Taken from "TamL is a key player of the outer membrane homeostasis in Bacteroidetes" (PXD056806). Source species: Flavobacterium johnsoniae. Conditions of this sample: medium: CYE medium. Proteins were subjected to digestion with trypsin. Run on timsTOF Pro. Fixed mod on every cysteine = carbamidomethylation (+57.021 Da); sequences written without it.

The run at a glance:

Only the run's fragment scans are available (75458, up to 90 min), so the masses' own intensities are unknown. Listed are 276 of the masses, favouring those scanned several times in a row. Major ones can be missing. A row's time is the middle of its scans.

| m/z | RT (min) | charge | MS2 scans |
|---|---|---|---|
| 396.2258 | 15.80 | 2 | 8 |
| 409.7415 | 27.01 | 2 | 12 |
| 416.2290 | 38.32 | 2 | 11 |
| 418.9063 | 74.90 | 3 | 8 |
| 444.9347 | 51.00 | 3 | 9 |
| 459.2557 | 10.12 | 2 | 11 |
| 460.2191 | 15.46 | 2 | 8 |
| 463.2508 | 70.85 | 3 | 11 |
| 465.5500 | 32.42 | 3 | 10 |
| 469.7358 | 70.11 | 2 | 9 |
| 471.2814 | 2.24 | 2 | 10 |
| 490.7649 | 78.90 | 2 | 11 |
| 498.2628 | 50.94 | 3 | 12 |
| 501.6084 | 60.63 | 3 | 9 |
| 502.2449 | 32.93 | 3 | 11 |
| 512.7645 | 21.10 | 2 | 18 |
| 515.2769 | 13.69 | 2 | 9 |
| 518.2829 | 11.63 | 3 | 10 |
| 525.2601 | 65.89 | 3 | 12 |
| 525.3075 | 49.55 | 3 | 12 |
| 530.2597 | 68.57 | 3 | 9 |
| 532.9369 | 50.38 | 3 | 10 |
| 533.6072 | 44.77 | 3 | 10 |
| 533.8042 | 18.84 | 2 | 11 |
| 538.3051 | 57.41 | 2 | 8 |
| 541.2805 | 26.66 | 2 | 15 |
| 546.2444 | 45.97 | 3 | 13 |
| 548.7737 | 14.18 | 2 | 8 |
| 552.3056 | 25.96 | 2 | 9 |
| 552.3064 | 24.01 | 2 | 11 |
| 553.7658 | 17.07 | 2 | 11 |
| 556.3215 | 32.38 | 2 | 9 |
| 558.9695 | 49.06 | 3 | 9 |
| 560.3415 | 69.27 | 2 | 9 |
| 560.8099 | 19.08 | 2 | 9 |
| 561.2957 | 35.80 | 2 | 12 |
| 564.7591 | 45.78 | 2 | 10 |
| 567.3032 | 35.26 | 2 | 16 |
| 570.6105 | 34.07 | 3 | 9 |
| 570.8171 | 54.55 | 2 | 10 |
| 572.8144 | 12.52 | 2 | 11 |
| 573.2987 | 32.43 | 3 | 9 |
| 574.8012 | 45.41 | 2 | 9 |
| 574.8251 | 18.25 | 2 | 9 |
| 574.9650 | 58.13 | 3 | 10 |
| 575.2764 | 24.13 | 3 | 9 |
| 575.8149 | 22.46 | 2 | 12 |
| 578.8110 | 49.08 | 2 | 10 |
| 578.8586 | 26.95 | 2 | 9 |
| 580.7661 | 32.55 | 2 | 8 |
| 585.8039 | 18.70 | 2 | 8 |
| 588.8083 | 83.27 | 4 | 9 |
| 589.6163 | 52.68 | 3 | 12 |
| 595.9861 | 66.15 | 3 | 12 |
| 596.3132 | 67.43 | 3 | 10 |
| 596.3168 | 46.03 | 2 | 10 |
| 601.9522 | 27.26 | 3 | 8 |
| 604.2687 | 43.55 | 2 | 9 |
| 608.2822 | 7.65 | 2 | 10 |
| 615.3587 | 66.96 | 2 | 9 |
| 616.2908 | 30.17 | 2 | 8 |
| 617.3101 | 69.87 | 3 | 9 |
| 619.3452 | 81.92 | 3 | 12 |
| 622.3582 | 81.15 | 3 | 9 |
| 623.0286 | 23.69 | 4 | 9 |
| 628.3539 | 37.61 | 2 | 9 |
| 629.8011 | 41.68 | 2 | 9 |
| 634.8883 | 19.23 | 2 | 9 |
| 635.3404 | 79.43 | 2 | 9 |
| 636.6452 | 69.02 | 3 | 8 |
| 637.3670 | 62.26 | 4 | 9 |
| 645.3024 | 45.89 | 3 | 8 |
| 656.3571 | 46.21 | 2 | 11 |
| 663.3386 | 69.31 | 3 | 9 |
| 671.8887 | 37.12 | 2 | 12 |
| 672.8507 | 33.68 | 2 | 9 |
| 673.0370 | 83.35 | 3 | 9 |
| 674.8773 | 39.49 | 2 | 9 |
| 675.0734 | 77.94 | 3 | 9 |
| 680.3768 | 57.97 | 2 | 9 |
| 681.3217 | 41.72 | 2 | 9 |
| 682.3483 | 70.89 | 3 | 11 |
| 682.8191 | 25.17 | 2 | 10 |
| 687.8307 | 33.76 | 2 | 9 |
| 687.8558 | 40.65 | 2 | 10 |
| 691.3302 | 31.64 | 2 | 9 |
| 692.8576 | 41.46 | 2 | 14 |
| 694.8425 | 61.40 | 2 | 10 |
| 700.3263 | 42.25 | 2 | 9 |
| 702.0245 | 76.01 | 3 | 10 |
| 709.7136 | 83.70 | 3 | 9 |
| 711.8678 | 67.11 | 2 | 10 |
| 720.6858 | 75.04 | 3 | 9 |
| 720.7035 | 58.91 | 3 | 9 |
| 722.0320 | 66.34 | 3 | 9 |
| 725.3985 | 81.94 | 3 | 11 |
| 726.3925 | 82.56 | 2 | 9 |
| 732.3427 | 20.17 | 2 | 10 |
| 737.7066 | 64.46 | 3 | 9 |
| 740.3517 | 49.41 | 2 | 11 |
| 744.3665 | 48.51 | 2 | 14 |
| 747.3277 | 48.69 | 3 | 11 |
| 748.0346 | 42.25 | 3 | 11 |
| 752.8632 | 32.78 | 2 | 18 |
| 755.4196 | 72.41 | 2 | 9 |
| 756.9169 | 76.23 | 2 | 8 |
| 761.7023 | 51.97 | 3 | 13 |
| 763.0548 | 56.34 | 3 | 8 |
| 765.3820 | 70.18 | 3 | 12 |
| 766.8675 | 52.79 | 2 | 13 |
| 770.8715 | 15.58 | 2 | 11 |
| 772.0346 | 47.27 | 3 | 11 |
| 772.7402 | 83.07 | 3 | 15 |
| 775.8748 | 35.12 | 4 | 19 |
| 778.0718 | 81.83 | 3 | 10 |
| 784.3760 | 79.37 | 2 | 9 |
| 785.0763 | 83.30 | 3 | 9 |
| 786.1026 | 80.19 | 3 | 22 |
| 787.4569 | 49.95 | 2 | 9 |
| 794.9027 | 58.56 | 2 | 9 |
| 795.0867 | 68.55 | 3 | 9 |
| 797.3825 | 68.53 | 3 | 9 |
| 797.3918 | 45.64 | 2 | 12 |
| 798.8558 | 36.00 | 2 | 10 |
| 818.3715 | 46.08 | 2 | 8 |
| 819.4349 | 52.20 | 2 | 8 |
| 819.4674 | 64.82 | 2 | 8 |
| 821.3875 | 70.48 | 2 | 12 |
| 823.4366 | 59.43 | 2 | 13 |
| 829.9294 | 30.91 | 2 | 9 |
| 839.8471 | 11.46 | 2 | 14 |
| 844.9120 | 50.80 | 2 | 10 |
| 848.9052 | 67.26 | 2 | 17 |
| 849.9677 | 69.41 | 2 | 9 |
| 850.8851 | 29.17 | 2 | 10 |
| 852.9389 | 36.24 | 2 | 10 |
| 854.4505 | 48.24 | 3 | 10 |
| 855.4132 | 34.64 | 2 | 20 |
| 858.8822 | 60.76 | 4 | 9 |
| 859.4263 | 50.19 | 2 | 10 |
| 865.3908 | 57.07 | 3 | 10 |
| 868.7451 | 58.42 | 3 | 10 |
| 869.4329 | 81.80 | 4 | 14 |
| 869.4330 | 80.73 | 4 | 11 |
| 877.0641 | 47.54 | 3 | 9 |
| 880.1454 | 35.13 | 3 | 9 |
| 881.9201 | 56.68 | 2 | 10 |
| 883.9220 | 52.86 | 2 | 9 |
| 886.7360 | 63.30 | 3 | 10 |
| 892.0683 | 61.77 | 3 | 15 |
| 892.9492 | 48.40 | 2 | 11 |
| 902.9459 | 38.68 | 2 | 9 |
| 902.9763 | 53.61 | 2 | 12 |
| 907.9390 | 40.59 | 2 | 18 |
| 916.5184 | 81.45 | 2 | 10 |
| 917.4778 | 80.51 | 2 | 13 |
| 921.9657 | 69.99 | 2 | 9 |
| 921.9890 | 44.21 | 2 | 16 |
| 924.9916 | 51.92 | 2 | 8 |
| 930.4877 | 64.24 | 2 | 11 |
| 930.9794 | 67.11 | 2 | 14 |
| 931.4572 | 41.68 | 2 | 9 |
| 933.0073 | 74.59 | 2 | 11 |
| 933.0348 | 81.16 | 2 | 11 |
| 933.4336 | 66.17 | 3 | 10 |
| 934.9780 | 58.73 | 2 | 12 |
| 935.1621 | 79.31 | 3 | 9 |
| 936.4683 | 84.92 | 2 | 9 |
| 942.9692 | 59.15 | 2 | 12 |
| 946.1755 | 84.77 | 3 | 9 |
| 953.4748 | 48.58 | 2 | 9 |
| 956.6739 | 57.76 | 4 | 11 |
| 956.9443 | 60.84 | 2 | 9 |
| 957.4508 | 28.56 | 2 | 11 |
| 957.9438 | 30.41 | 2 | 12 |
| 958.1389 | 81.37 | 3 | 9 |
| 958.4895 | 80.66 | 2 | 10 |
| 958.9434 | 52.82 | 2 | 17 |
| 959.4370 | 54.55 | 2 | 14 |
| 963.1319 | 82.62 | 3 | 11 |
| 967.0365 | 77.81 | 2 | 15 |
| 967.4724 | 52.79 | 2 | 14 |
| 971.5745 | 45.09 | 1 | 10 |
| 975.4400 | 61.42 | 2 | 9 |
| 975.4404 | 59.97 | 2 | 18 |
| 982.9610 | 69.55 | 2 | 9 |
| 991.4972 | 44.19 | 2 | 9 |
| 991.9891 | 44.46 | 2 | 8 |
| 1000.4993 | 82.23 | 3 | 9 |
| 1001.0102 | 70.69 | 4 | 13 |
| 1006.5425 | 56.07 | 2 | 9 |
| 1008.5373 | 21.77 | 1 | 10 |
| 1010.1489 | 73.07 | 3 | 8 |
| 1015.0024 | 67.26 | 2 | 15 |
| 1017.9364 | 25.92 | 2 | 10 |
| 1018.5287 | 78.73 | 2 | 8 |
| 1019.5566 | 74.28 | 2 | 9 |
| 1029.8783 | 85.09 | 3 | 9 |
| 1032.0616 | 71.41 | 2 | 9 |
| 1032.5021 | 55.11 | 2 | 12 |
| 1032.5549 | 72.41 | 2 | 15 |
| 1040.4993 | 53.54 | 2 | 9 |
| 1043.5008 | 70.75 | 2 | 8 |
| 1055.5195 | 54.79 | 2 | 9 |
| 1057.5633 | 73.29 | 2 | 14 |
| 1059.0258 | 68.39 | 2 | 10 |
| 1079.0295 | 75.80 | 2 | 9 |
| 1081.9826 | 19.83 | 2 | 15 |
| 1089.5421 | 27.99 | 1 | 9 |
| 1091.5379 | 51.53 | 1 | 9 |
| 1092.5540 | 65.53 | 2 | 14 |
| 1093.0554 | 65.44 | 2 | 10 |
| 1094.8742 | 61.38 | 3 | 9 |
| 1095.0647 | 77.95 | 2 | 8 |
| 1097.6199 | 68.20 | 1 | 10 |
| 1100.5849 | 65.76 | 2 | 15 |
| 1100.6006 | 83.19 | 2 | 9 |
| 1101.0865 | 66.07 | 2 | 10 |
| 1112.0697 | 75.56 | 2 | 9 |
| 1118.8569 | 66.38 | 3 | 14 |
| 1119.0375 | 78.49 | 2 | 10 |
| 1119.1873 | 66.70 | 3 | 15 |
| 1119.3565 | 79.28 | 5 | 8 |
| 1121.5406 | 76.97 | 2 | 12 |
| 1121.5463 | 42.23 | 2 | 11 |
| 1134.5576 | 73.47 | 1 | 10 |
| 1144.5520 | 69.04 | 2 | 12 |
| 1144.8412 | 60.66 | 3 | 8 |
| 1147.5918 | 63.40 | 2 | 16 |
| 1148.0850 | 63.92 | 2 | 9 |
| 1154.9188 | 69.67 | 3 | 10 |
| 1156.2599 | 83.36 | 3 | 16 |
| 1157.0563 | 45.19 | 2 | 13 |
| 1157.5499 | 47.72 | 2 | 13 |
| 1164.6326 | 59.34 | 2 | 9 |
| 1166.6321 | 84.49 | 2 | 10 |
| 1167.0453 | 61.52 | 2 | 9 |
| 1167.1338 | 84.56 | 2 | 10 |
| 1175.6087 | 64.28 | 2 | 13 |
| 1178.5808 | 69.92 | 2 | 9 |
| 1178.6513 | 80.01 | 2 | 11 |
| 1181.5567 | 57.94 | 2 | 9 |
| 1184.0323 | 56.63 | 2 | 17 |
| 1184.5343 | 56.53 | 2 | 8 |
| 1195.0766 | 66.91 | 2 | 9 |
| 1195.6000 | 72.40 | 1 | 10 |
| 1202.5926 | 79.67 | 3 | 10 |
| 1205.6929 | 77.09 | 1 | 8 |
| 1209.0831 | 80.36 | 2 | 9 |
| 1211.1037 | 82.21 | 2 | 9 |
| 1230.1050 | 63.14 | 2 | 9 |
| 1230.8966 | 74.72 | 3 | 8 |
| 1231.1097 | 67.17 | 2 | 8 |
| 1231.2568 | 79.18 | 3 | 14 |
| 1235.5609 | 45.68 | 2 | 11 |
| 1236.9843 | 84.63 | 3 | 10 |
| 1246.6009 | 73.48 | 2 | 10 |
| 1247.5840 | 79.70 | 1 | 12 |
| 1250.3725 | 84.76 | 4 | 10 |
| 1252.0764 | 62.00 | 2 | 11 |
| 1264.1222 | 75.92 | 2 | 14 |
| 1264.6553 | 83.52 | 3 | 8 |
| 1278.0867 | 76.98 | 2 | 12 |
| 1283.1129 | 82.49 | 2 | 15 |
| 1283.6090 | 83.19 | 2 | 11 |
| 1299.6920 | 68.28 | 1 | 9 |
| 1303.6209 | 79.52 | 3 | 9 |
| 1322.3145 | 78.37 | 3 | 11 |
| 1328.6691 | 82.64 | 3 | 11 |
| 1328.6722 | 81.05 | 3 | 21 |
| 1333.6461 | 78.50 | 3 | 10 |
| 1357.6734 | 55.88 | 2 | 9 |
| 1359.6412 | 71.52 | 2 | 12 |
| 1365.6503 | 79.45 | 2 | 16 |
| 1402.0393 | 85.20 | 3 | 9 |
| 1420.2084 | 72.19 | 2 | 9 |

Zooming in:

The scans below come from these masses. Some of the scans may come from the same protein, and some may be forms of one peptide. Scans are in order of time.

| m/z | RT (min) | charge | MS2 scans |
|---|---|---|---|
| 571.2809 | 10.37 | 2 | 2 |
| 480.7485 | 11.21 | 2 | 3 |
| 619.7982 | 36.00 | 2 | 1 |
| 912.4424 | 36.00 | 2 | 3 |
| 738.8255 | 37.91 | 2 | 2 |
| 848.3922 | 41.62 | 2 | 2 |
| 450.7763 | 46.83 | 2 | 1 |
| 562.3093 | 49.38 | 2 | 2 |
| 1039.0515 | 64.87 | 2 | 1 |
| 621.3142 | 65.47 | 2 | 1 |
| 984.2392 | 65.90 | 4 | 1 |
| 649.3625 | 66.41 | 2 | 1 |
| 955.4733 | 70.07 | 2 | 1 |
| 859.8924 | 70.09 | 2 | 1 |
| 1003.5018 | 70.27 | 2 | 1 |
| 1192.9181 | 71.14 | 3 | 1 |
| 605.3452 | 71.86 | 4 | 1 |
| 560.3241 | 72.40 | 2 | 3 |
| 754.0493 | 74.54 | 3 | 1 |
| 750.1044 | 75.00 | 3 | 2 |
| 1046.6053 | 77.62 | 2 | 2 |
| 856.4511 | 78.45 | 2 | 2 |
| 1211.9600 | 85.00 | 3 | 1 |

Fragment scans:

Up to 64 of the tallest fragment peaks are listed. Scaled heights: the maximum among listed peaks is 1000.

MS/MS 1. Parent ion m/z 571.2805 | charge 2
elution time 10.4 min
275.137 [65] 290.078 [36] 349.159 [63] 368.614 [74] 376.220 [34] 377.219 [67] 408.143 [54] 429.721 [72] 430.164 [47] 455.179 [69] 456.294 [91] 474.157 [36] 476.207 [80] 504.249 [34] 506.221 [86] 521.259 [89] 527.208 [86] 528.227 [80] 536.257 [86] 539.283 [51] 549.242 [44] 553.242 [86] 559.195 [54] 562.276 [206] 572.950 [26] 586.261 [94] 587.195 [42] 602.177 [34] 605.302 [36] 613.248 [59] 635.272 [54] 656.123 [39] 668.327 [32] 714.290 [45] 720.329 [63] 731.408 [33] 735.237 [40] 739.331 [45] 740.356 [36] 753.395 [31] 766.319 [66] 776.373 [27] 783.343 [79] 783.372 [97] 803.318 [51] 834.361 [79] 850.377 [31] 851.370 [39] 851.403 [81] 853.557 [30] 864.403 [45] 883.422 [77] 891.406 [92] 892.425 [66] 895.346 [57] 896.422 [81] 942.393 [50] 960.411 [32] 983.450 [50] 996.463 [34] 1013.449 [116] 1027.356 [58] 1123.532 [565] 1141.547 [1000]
Match: KMVDEYQTK, strong, 90%
Protein: Periplasmic chaperone for outer membrane proteins Skp (SAMN05444388_101224, A0A1M5G2K7)
Assigned peaks: y3 at 376.220 | y4 at 539.283 | parent-18(2+) at 562.276 | b5-17 at 586.261 | y5 at 668.327 | y6-17 at 766.319 | y6 at 783.343 | y7-18 at 864.403 | y8 at 1013.449

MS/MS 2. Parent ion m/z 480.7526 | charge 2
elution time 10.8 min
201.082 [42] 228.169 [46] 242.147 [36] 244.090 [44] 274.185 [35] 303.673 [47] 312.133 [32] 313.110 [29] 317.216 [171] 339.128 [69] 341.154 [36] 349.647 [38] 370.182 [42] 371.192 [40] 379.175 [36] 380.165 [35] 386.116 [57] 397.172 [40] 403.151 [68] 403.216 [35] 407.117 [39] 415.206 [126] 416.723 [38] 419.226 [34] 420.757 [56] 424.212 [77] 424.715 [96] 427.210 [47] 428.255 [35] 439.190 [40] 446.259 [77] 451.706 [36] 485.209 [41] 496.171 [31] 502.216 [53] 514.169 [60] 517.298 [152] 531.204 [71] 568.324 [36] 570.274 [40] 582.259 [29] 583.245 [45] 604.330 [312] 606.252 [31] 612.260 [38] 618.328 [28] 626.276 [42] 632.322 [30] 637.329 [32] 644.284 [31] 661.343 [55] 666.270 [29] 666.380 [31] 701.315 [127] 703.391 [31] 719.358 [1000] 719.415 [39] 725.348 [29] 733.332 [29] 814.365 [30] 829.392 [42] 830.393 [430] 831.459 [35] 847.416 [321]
Match: LQDSAEVAK, very strong, 99%
Protein: DNA ligase (ligA, A5FE87)
Assigned peaks: b2 at 242.147 | y3 at 317.216 | int(AEVA) at 371.192 | y8-18(2+) at 415.206 | y8(2+) at 424.212 | y4-18 at 428.255 | y4 at 446.259 | y5 at 517.298 | y6 at 604.330 | b6-18 at 626.276 | b6 at 644.284 | y7 at 719.358 | b7-18 at 725.348 | y8-17 at 830.393 | y8 at 847.416

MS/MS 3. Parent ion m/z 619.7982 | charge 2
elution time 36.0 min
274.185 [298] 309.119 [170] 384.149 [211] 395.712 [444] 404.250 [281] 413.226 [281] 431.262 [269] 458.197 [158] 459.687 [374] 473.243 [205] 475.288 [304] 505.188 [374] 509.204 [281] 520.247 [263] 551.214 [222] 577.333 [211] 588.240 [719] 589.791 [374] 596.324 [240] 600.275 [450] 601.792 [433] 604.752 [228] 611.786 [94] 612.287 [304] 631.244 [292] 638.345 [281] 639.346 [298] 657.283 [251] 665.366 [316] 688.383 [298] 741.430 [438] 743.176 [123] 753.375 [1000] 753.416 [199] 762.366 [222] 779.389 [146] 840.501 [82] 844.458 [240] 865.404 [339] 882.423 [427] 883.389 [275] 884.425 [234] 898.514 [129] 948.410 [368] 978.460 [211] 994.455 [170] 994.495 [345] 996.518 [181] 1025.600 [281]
Match: ENIEDYAAVSK, very strong, 99%
Protein: Peptidase S45, penicillin amidase (Fjoh_0502, A5FMN7)
Assigned peaks: y4 at 404.250 | y5 at 475.288 | y6 at 638.345 | y7 at 753.375 | y8-17 at 865.404 | y8 at 882.423 | y9-17 at 978.460

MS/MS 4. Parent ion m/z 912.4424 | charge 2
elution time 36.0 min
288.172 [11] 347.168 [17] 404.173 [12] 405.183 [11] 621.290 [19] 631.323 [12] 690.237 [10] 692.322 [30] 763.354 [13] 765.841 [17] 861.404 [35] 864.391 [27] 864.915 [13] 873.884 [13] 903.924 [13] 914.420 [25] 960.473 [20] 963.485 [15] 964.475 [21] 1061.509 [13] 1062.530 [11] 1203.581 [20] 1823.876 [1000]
Match: KYEAEAATVTEAVNGDR, strong, 90%
Protein: Periplasmic chaperone for outer membrane proteins Skp (SAMN05444388_101224, A0A1M5G2K7)
Assigned peaks: y3 at 347.168 | b5 at 621.290 | y6 at 631.323 | b6 at 692.322 | b7 at 763.354 | y8 at 861.404 | parent-17(2+) at 903.924 | y9 at 960.473 | b9 at 963.485 | y10 at 1061.509 | y12 at 1203.581 | parent at 1823.876

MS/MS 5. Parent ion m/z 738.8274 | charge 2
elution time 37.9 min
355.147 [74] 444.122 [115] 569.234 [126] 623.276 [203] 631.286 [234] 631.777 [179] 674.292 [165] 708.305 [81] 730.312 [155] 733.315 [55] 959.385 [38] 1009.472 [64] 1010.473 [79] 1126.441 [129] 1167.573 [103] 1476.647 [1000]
Match: ESHNTSIDMEWK, strong, 90%
Protein: Hypothetical lipoprotein (Fjoh_2036, A5FIA1)
Assigned peaks: b5 at 569.234 | y11(2+) at 674.292 | y5 at 708.305 | parent-17(2+) at 730.312 | y8 at 1009.472 | y8 M+1 at 1010.473 | b10-18 at 1126.441 | parent at 1476.647

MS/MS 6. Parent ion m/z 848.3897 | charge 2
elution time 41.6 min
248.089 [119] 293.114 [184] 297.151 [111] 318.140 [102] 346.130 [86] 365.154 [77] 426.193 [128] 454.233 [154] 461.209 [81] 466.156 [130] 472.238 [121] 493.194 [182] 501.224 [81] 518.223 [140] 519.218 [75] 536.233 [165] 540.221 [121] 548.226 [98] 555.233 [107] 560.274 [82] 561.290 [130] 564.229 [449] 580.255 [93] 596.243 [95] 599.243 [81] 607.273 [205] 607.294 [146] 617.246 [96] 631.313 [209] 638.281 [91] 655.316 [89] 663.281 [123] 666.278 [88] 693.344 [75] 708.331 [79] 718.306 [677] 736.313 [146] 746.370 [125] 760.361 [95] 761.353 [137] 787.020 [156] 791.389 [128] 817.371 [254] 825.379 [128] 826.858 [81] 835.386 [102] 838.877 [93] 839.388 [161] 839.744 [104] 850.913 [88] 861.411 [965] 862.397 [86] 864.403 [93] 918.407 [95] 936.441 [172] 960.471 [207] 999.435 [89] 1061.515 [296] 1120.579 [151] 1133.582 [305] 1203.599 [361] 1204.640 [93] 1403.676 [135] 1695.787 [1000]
Relative to scan 4, the neutral mass is about 128.11 Da lighter. Shared peaks include scan 4's y6, y8, y9, y10 and y12. Moved by the same mass: that scan's b5 to 493.194 (b4 here), b6 to 564.229 (b5 here), b9 to 835.386 (b8 here).
Match: YEAEAATVTEAVNGDR, very strong, 99%
Protein: Periplasmic chaperone for outer membrane proteins Skp (SAMN05444388_101224, A0A1M5G2K7)
Assigned peaks: b2 at 293.114 | y4 at 461.209 | b4 at 493.194 | a5 at 536.233 | y5 at 560.274 | b5 at 564.229 | b6-18 at 617.246 | y6 at 631.313 | y14-18(2+) at 693.344 | b7-18 at 718.306 | b7 at 736.313 | y7 at 760.361 | b8-18 at 817.371 | b8 at 835.386 | parent-18(2+) at 839.388 | y8 at 861.411 | b9-18 at 918.407 | b9 at 936.441 | y9 at 960.471 | y10 at 1061.515 | y12 at 1203.599 | y14 at 1403.676 | parent at 1695.787

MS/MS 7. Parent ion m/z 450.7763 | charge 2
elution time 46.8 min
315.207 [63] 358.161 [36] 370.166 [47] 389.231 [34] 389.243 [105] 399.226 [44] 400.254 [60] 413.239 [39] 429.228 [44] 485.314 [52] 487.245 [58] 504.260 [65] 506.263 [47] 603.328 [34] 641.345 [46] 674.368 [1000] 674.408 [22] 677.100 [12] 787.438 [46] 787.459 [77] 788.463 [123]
Match: IIAVDLEK, strong, 90%
Protein: DNA ligase (ligA, A5FE87)
Assigned peaks: int(DLE) at 358.161 | y3 at 389.243 | y4-17 at 487.245 | y4 at 504.260 | y5 at 603.328 | y6 at 674.368 | y7 at 787.459

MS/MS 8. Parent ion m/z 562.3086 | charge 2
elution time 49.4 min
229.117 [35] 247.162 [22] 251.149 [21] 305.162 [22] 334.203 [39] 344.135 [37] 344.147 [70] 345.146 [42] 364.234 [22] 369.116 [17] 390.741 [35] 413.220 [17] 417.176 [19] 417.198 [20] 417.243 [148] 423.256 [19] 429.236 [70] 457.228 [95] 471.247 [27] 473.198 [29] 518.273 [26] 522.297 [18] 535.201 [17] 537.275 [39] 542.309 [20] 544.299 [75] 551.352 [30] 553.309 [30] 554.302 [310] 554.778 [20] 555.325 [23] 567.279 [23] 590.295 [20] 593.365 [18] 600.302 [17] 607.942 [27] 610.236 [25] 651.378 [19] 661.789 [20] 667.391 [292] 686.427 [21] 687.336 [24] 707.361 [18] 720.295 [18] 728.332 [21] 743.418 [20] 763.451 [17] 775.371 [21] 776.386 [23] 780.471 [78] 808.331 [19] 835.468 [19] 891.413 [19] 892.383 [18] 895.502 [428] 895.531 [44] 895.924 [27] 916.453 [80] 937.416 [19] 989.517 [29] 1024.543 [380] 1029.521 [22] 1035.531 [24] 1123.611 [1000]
Match: VEDILHLER, very strong, 99%
Protein: DNA ligase (ligA, A5FE87)
Assigned peaks: b2 at 229.117 | int(LH) at 251.149 | y5(2+) at 334.203 | b3 at 344.147 | int(ILH) at 364.234 | y6(2+) at 390.741 | y3 at 417.243 | a4 at 429.236 | b4 at 457.228 | int(EDIL) at 471.247 | y4-17 at 537.275 | parent-18(2+) at 553.309 | y4 at 554.302 | y5 at 667.391 | b6 at 707.361 | y6-17 at 763.451 | y6 at 780.471 | y7 at 895.502 | y8 at 1024.543 | parent at 1123.611

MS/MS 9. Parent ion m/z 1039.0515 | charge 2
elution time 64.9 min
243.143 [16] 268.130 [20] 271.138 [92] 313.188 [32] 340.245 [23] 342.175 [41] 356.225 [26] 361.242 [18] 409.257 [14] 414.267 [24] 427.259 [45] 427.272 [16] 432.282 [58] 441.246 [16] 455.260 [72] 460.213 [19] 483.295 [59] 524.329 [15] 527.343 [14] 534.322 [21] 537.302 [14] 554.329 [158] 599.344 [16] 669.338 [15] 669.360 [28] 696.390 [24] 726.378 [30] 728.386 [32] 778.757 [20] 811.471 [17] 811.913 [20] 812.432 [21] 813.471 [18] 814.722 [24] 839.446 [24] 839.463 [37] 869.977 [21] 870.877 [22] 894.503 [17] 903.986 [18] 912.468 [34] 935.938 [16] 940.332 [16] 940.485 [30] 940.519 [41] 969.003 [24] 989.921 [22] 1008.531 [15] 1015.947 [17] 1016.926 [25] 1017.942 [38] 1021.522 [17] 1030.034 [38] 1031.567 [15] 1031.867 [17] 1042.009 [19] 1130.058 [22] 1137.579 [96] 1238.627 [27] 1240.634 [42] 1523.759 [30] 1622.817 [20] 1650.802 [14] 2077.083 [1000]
Match: AAGAAIVN(+0.98)GLTPETNYTATLK, very strong, 99%
Protein: Fibronectin, type III domain protein (Fjoh_0183, A5FNJ9)
Assigned peaks: a4 at 243.143 | b4 at 271.138 | int(GAAI) at 313.188 | b5 at 342.175 | y3 at 361.242 | y4-18 at 414.267 | y4 at 432.282 | b6 at 455.260 | b7 at 554.329 | b8 at 669.360 | y6 at 696.390 | b9 at 726.378 | a10 at 811.471 | y15(2+) at 811.913 | b10 at 839.463 | y17(2+) at 903.986 | b11 at 940.519 | parent-18(2+) at 1030.034 | y10 at 1137.579 | y11 at 1238.627 | y14 at 1523.759 | y15 at 1622.817 | parent at 2077.083

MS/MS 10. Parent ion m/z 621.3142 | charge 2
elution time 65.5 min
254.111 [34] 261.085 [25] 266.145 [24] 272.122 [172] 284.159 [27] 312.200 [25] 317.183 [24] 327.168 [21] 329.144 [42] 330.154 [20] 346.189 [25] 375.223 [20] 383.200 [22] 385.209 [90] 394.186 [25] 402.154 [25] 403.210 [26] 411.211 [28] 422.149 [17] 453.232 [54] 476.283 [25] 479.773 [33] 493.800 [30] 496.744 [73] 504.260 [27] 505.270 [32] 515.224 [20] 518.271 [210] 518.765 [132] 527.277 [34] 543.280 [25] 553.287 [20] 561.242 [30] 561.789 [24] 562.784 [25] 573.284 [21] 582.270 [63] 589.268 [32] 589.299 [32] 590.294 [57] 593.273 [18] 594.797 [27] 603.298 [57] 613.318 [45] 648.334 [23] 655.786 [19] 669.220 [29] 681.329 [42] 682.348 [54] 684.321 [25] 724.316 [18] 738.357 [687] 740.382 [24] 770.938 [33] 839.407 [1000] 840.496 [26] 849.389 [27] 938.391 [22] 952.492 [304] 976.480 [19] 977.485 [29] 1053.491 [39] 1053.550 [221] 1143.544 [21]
Match: unknown

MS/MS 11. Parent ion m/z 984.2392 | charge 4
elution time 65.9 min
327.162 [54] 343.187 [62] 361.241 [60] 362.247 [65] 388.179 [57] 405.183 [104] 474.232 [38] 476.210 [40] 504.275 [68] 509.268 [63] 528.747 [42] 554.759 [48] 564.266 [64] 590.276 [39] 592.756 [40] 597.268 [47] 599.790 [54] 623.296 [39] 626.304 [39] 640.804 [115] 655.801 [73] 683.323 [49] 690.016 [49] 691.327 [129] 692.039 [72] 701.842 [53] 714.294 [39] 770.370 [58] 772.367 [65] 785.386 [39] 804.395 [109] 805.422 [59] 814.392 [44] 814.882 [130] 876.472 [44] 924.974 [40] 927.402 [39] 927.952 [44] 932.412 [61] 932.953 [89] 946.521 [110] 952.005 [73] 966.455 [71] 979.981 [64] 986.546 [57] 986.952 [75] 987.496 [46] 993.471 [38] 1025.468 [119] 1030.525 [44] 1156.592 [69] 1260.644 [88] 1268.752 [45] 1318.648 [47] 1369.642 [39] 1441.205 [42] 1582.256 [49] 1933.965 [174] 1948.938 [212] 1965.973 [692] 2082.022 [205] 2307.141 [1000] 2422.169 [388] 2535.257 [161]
Match: ATTNNNRPDAAATTLDPQFANAAGGDFTLGNQTLKDNK, strong, 90%
Protein: Fibronectin, type III domain protein (Fjoh_0183, A5FNJ9)
Assigned peaks: b4 at 388.179 | y4 at 504.275 | y9(2+) at 509.268 | b11-18(2+) at 554.759 | b12-18(2+) at 590.276 | b13-18(2+) at 640.804 | b14-18(2+) at 691.327 | b7 at 772.367 | y15(2+) at 804.395 | b16(2+) at 814.392 | b9-18 at 966.455 | parent-17(4+) at 979.981 | y25(2+) at 1318.648 | y20 at 2082.022 | y22 at 2307.141 | y23 at 2422.169 | y24 at 2535.257

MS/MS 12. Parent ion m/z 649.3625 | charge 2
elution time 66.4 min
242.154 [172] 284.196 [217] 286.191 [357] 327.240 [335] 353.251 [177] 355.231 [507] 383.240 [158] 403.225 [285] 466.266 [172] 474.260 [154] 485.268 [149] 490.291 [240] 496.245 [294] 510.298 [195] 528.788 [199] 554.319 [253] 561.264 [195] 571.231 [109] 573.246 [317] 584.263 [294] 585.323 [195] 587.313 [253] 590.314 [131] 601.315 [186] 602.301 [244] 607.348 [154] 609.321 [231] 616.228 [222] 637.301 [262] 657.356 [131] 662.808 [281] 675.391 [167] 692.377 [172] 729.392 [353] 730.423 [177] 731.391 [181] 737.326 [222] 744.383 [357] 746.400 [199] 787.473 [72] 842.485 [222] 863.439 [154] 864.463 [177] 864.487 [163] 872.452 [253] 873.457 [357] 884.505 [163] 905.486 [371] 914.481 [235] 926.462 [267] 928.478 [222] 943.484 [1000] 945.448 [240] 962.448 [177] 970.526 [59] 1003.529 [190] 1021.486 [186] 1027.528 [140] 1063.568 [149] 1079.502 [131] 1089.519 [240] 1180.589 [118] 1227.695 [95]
Match: AGLLAQSFVTYK, very strong, 99%
Protein: Phytoene/squalene synthetase (SAMN05444388_10340, A0A1M5KE82)
Assigned peaks: b3 at 242.154 | int(GLL) at 284.196 | a4 at 327.240 | b4 at 355.231 | y4 at 510.298 | y9(2+) at 528.788 | b6 at 554.319 | y10(2+) at 585.323 | y5 at 657.356 | y6 at 744.383 | y7 at 872.452 | y8-17 at 926.462 | y8 at 943.484 | b10-18 at 970.526

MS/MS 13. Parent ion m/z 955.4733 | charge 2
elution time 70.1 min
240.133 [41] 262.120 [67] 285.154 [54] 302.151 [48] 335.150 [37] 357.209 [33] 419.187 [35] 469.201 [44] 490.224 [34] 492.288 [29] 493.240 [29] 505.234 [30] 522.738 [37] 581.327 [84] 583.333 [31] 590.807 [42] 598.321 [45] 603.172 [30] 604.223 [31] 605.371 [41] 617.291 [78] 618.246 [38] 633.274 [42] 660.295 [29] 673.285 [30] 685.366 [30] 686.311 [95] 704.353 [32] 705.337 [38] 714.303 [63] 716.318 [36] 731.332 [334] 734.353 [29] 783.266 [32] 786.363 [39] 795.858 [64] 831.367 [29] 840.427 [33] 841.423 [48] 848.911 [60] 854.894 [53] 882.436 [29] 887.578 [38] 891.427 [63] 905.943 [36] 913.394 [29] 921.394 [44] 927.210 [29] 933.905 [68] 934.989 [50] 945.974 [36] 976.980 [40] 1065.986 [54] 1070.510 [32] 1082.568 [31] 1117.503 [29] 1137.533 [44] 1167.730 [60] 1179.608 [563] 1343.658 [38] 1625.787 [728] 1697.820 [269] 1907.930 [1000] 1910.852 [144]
Match: VNAPEGYPEICVSYLAK, strong, 90%
Protein: Aspartate ammonia-lyase (SAMN05444388_104181, A0A1M5MI42)
Assigned peaks: b3 at 285.154 | b5-18 at 493.240 | y5 at 581.327 | int(PEGYPE) at 673.285 | b7-17 at 714.303 | b7 at 731.332 | y7 at 840.427 | y15(2+) at 848.911 | y16(2+) at 905.943 | b10 at 1070.510 | y9 at 1082.568 | y10 at 1179.608 | y14 at 1625.787

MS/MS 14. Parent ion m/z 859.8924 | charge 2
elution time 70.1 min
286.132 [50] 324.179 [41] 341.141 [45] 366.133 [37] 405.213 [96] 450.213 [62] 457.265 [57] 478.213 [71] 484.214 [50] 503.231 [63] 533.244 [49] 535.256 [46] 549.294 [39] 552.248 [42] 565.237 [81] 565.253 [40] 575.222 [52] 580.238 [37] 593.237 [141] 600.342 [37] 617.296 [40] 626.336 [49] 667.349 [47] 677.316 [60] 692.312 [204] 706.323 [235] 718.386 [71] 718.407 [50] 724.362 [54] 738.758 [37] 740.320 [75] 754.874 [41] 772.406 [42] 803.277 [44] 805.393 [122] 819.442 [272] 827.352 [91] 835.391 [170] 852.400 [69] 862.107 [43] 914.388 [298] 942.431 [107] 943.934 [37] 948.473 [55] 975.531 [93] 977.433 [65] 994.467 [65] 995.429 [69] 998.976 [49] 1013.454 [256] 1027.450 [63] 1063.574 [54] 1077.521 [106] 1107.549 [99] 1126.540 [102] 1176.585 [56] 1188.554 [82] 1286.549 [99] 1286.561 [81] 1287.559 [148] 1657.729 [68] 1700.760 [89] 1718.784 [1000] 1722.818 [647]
Match: LDGFCIVSSDSDFTR, strong, 90%
Protein: OST-HTH/LOTUS domain-containing protein (SAMN05444388_105156, A0A1M7BPV6)
Assigned peaks: int(GFCI) at 478.213 | b5-18 at 575.222 | b5 at 593.237 | b6 at 706.323 | y6 at 740.320 | b7 at 805.393 | y7 at 827.352 | y8 at 914.388 | y9 at 1013.454 | y10 at 1126.540 | y11 at 1286.561

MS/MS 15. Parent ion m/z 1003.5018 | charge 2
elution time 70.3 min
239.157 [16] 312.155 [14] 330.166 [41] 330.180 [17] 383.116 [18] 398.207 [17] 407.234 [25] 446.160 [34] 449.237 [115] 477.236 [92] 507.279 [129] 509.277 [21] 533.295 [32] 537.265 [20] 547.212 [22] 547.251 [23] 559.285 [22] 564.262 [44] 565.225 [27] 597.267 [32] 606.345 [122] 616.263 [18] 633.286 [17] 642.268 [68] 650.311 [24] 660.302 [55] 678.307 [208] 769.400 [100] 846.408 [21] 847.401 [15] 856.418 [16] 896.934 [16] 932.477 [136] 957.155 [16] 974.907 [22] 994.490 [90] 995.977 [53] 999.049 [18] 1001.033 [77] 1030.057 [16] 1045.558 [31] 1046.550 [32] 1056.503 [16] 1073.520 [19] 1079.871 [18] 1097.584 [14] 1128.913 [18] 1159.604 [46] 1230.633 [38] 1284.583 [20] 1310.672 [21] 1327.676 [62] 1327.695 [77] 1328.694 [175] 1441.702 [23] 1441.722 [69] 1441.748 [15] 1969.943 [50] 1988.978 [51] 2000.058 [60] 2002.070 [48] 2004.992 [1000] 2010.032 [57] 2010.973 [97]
Match: no peptide assigned
Part of the spectrum fits: ITDFSNPANIYYVTTASK, charge 2, m/z 1003.00; its peaks: b3 at 330.166 | b4 at 477.236 | y5 at 507.279 | y6 at 606.345 | b6 at 678.307 | y8 at 932.477 | y9 at 1045.558 | b10 at 1073.520 | y10 at 1159.604 | y11 at 1230.633 | y12 at 1327.695

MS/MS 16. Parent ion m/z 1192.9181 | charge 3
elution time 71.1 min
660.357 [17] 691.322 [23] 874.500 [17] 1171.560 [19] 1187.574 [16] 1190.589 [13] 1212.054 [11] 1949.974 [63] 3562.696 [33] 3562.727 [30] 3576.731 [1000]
Match: ATTNNNRPDAAATTLDPQFANAAGGDFTLGNQTLK, weak, 60%; or something else, weak, 40%
Protein: Fibronectin, type III domain protein (Fjoh_0183, A5FNJ9), if the peptide is right
Assigned peaks: y6 at 660.357 | b14-18(2+) at 691.322 | y8 at 874.500 | y23(2+) at 1190.589 | b25-18(2+) at 1212.054 | y19 at 1949.974 | parent at 3576.731

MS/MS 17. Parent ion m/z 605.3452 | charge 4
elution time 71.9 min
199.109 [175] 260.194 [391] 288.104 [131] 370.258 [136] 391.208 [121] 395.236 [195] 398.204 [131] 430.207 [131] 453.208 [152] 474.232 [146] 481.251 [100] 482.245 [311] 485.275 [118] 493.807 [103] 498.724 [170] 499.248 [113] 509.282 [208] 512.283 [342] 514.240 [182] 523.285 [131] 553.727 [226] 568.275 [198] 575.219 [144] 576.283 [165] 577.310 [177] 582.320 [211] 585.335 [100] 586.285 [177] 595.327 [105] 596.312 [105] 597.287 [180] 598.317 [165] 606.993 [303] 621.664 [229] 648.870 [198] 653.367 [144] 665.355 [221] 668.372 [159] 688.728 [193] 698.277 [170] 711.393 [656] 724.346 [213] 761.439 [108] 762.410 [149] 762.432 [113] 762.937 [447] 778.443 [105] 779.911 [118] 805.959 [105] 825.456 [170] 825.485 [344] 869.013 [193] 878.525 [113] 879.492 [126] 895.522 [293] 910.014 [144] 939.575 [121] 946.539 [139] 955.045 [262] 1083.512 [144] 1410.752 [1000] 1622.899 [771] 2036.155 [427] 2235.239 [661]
Match: LAPTQATLVIDGGDKIISIHDIK, strong, 90%
Protein: Heavy metal translocating P-type ATPase (Fjoh_3074, A5FFC0)
Assigned peaks: y2 at 260.194 | int(APTQ) at 398.204 | int(SIHD) at 453.208 | int(PTQAT) at 499.248 | y4 at 512.283 | b6 at 582.320 | b7-18 at 665.355 | y14(2+) at 762.432 | b8-18 at 778.443 | y7 at 825.485 | b9 at 895.522 | y17-18(2+) at 910.014 | y13 at 1410.752 | y15 at 1622.899 | y19 at 2036.155

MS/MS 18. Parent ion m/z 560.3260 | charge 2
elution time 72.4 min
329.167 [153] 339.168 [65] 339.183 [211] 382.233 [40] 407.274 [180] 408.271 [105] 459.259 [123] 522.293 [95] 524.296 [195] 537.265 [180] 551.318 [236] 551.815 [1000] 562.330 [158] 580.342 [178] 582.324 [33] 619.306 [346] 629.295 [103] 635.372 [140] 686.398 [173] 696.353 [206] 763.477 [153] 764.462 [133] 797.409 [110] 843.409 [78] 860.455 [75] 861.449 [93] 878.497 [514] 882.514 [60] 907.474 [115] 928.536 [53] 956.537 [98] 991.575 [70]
Match: no confident match

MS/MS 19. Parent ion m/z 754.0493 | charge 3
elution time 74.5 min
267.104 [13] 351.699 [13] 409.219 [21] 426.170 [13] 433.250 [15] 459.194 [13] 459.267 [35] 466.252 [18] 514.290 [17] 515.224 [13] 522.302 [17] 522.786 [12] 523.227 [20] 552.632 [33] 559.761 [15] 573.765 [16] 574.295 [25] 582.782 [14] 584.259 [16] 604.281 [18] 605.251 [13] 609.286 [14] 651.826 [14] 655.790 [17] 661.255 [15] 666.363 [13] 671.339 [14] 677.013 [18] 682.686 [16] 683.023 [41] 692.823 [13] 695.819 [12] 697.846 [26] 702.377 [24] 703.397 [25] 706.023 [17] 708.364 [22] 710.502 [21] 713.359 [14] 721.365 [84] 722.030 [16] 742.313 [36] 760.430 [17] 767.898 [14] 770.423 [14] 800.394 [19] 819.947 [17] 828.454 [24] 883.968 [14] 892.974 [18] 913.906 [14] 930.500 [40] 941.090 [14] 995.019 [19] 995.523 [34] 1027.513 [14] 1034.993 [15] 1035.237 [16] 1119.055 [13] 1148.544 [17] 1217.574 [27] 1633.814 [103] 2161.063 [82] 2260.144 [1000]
Match: VN(+0.98)GGFEHSGLFALIDKDGNIR, strong, 95%
Protein: Electron transport protein SCO1/SenC (Fjoh_1663, A5FJC0)
Assigned peaks: y6(2+) at 351.699 | y7(2+) at 409.219 | b5-17 at 459.194 | y4 at 459.267 | y9(2+) at 522.302 | b11(2+) at 573.765 | y5 at 574.295 | b6 at 605.251 | b12(2+) at 609.286 | y19(3+) at 682.686 | y6 at 702.377 | b14-18(2+) at 713.359 | b7 at 742.313 | y7-17 at 800.394 | y15-17(2+) at 819.947 | y15(2+) at 828.454 | y16-18(2+) at 883.968 | y16(2+) at 892.974 | y8 at 930.500 | y18(2+) at 995.019 | y18(2+) M+1 at 995.523 | b20-17(2+) at 1034.993 | b12 at 1217.574 | y20 at 2161.063 | parent at 2260.144

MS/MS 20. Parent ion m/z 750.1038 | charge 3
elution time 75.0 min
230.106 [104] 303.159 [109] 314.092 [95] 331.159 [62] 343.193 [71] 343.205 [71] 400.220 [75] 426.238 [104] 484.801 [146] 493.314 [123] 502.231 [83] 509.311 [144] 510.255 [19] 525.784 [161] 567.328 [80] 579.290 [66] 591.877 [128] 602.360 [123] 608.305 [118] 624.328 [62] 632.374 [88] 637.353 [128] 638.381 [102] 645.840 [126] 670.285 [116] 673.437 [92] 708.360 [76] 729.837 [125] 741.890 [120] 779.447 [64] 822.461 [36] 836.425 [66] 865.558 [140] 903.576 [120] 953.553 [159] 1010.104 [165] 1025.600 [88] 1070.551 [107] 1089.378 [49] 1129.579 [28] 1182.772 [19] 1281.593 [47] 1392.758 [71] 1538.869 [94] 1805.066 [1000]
Match: TGAITPVANLEPVQLAGTIVKR, weak, 60%; or something else, weak, 40%
Protein: DNA ligase (ligA, A5FE87), if the peptide is right
Assigned peaks: b4 at 343.193 | b5-18 at 426.238 | y9-17(2+) at 484.801 | y9(2+) at 493.314 | int(PVQLA) at 509.311 | y6 at 673.437 | y18(2+) at 953.553 | y19(2+) at 1010.104 | y17 at 1805.066

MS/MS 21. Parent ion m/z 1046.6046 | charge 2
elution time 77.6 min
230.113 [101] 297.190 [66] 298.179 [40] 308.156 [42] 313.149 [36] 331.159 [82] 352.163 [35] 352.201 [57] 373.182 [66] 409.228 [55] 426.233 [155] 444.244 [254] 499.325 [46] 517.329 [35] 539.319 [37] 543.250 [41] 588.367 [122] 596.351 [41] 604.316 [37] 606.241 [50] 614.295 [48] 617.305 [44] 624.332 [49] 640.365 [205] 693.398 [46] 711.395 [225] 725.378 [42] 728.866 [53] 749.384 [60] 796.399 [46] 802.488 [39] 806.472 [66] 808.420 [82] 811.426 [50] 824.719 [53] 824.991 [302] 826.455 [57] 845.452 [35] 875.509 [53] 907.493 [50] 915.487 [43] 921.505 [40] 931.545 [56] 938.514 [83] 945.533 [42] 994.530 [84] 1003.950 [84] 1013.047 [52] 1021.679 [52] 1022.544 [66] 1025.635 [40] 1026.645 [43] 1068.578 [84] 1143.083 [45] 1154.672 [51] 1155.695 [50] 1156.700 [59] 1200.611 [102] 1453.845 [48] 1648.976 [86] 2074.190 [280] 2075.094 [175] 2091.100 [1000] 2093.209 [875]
Match: TGAITPVANLEPVQLAGTIVK, strong, 90%
Protein: DNA ligase (ligA, A5FE87)
Assigned peaks: b3 at 230.113 | b5-18 at 426.233 | b5 at 444.244 | y5-18 at 499.325 | y5 at 517.329 | y6 at 588.367 | int(PVANLE) at 624.332 | b7 at 640.365 | b8-18 at 693.398 | b8 at 711.395 | b9-17 at 808.420 | y16(2+) at 824.991 | y17(2+) at 875.509 | b10-17 at 921.505 | b10 at 938.514 | y10 at 1025.635 | y10 M+1 at 1026.645 | y11 at 1154.672 | y16 at 1648.976

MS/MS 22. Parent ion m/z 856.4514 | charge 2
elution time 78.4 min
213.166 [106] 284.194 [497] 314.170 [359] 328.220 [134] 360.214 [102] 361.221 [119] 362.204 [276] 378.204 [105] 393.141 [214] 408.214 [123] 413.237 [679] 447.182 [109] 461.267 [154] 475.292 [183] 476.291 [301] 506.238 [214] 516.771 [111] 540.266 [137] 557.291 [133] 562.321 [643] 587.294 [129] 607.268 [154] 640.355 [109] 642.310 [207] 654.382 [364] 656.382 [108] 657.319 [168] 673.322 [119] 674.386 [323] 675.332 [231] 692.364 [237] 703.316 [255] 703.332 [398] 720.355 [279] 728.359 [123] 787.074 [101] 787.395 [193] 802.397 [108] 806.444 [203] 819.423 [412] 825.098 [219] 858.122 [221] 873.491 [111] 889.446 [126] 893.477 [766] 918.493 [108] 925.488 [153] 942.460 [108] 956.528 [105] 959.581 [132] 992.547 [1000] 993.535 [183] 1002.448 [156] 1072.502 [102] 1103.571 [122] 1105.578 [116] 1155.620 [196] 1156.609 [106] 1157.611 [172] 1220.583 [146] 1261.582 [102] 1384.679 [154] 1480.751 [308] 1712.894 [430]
Match: TLIDNYVSMLSLNTK, very strong, 99%
Protein: Hydrolase or acyltransferase (Alpha/beta hydrolase superfamily)-like protein (Fjoh_0235, A5FNF1)
Assigned peaks: b3 at 328.220 | y3 at 362.204 | int(DNY) at 393.141 | y4 at 475.292 | b5-17 at 540.266 | b5 at 557.291 | y5 at 562.321 | a6 at 692.364 | b6-17 at 703.332 | b6 at 720.355 | b7-17 at 802.397 | y7 at 806.444 | b7 at 819.423 | b8-17 at 889.446 | y8 at 893.477 | y9 at 992.547 | y10 at 1155.620 | b11-17 at 1220.583 | y12 at 1384.679 | y13-17 at 1480.751

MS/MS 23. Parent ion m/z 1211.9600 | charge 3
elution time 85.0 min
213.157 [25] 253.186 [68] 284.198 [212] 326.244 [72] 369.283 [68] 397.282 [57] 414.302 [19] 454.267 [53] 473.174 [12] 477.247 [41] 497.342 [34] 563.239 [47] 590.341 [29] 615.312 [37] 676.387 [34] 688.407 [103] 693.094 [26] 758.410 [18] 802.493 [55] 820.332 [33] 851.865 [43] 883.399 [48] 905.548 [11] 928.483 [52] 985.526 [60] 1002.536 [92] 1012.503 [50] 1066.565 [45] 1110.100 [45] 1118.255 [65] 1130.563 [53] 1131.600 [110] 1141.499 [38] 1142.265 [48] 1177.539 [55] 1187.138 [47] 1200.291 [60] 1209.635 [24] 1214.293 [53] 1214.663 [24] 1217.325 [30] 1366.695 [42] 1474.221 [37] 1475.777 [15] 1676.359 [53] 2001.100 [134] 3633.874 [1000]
Match: IVALQYSEDELLQYIASLNQYSEHPLAEAVVK, strong, 90%
Protein: Heavy metal translocating P-type ATPase (Fjoh_3074, A5FFC0)
Assigned peaks: b2 at 213.157 | b3 at 284.198 | b4 at 397.282 | b6 at 688.407 | b7-17 at 758.410 | y17(2+) at 928.483 | y19(2+) at 1066.565 | y20(2+) at 1130.563 | y21(2+) at 1187.138 | parent at 3633.874

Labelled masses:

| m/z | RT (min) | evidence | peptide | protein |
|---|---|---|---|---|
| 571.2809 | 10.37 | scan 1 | KMVDEYQTK | Periplasmic chaperone for outer membrane proteins Skp (A0A1M5G2K7) |
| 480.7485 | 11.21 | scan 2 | LQDSAEVAK | ligA |
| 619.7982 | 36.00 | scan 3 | ENIEDYAAVSK | Peptidase S45, penicillin amidase (A5FMN7) |
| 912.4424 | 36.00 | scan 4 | KYEAEAATVTEAVNGDR | Periplasmic chaperone for outer membrane proteins Skp (A0A1M5G2K7) |
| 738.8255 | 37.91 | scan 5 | ESHNTSIDMEWK | Hypothetical lipoprotein (A5FIA1) |
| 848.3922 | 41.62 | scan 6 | YEAEAATVTEAVNGDR | Periplasmic chaperone for outer membrane proteins Skp (A0A1M5G2K7) |
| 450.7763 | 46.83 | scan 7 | IIAVDLEK | ligA |
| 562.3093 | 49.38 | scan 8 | VEDILHLER | ligA |
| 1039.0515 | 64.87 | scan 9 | AAGAAIVN(+0.98)GLTPETNYTATLK | Fibronectin, type III domain protein (A5FNJ9) |
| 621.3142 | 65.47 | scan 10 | not assigned | - |
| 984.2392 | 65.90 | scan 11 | ATTNNNRPDAAATTLDPQFANAAGGDFTLGNQTLKDNK | Fibronectin, type III domain protein (A5FNJ9) |
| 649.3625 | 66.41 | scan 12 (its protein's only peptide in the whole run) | AGLLAQSFVTYK | Phytoene/squalene synthetase (A0A1M5KE82) (rests on one peptide) |
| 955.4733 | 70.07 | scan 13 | VNAPEGYPEICVSYLAK | Aspartate ammonia-lyase (A0A1M5MI42) |
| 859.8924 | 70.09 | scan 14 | LDGFCIVSSDSDFTR | OST-HTH/LOTUS domain-containing protein (A0A1M7BPV6) |
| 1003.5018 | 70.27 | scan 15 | not assigned | - |
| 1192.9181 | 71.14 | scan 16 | ATTNNNRPDAAATTLDPQFANAAGGDFTLGNQTLK (uncertain) | Fibronectin, type III domain protein (A5FNJ9), if the peptide is right |
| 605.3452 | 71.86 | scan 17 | LAPTQATLVIDGGDKIISIHDIK | Heavy metal translocating P-type ATPase (A5FFC0) |
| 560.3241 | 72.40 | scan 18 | not assigned | - |
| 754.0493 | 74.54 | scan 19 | VN(+0.98)GGFEHSGLFALIDKDGNIR | Electron transport protein SCO1/SenC (A5FJC0) |
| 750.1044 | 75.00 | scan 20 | TGAITPVANLEPVQLAGTIVKR (uncertain) | ligA, if the peptide is right |
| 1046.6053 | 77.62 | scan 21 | TGAITPVANLEPVQLAGTIVK | ligA |
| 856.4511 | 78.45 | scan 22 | TLIDNYVSMLSLNTK | Hydrolase or acyltransferase (Alpha/beta hydrolase superfamily)-like protein (A5FNF1) |
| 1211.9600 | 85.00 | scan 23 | IVALQYSEDELLQYIASLNQYSEHPLAEAVVK | Heavy metal translocating P-type ATPase (A5FFC0) |

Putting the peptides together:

- Scans 1, 4 and 6: 3 peptides of Periplasmic chaperone for outer membrane proteins Skp (SAMN05444388_101224, A0A1M5G2K7). These scans cover residues 63-71 and 74-90 of its 167 residues.
- Scans 2, 7, 8 and 21: 4 peptides of DNA ligase (ligA, A5FE87). These scans cover residues 206-214, 329-349, 382-389 and 474-482 of its 668 residues. Scan 20 may belong here too.
- Scans 9 and 11: 2 peptides of Fibronectin, type III domain protein (Fjoh_0183, A5FNJ9). These scans cover residues 181-201 and 477-514 of its 522 residues. Scan 16 may belong here too.
- Scans 17 and 23: 2 peptides of Heavy metal translocating P-type ATPase (Fjoh_3074, A5FFC0). These scans cover residues 331-353 and 549-580 of its 845 residues.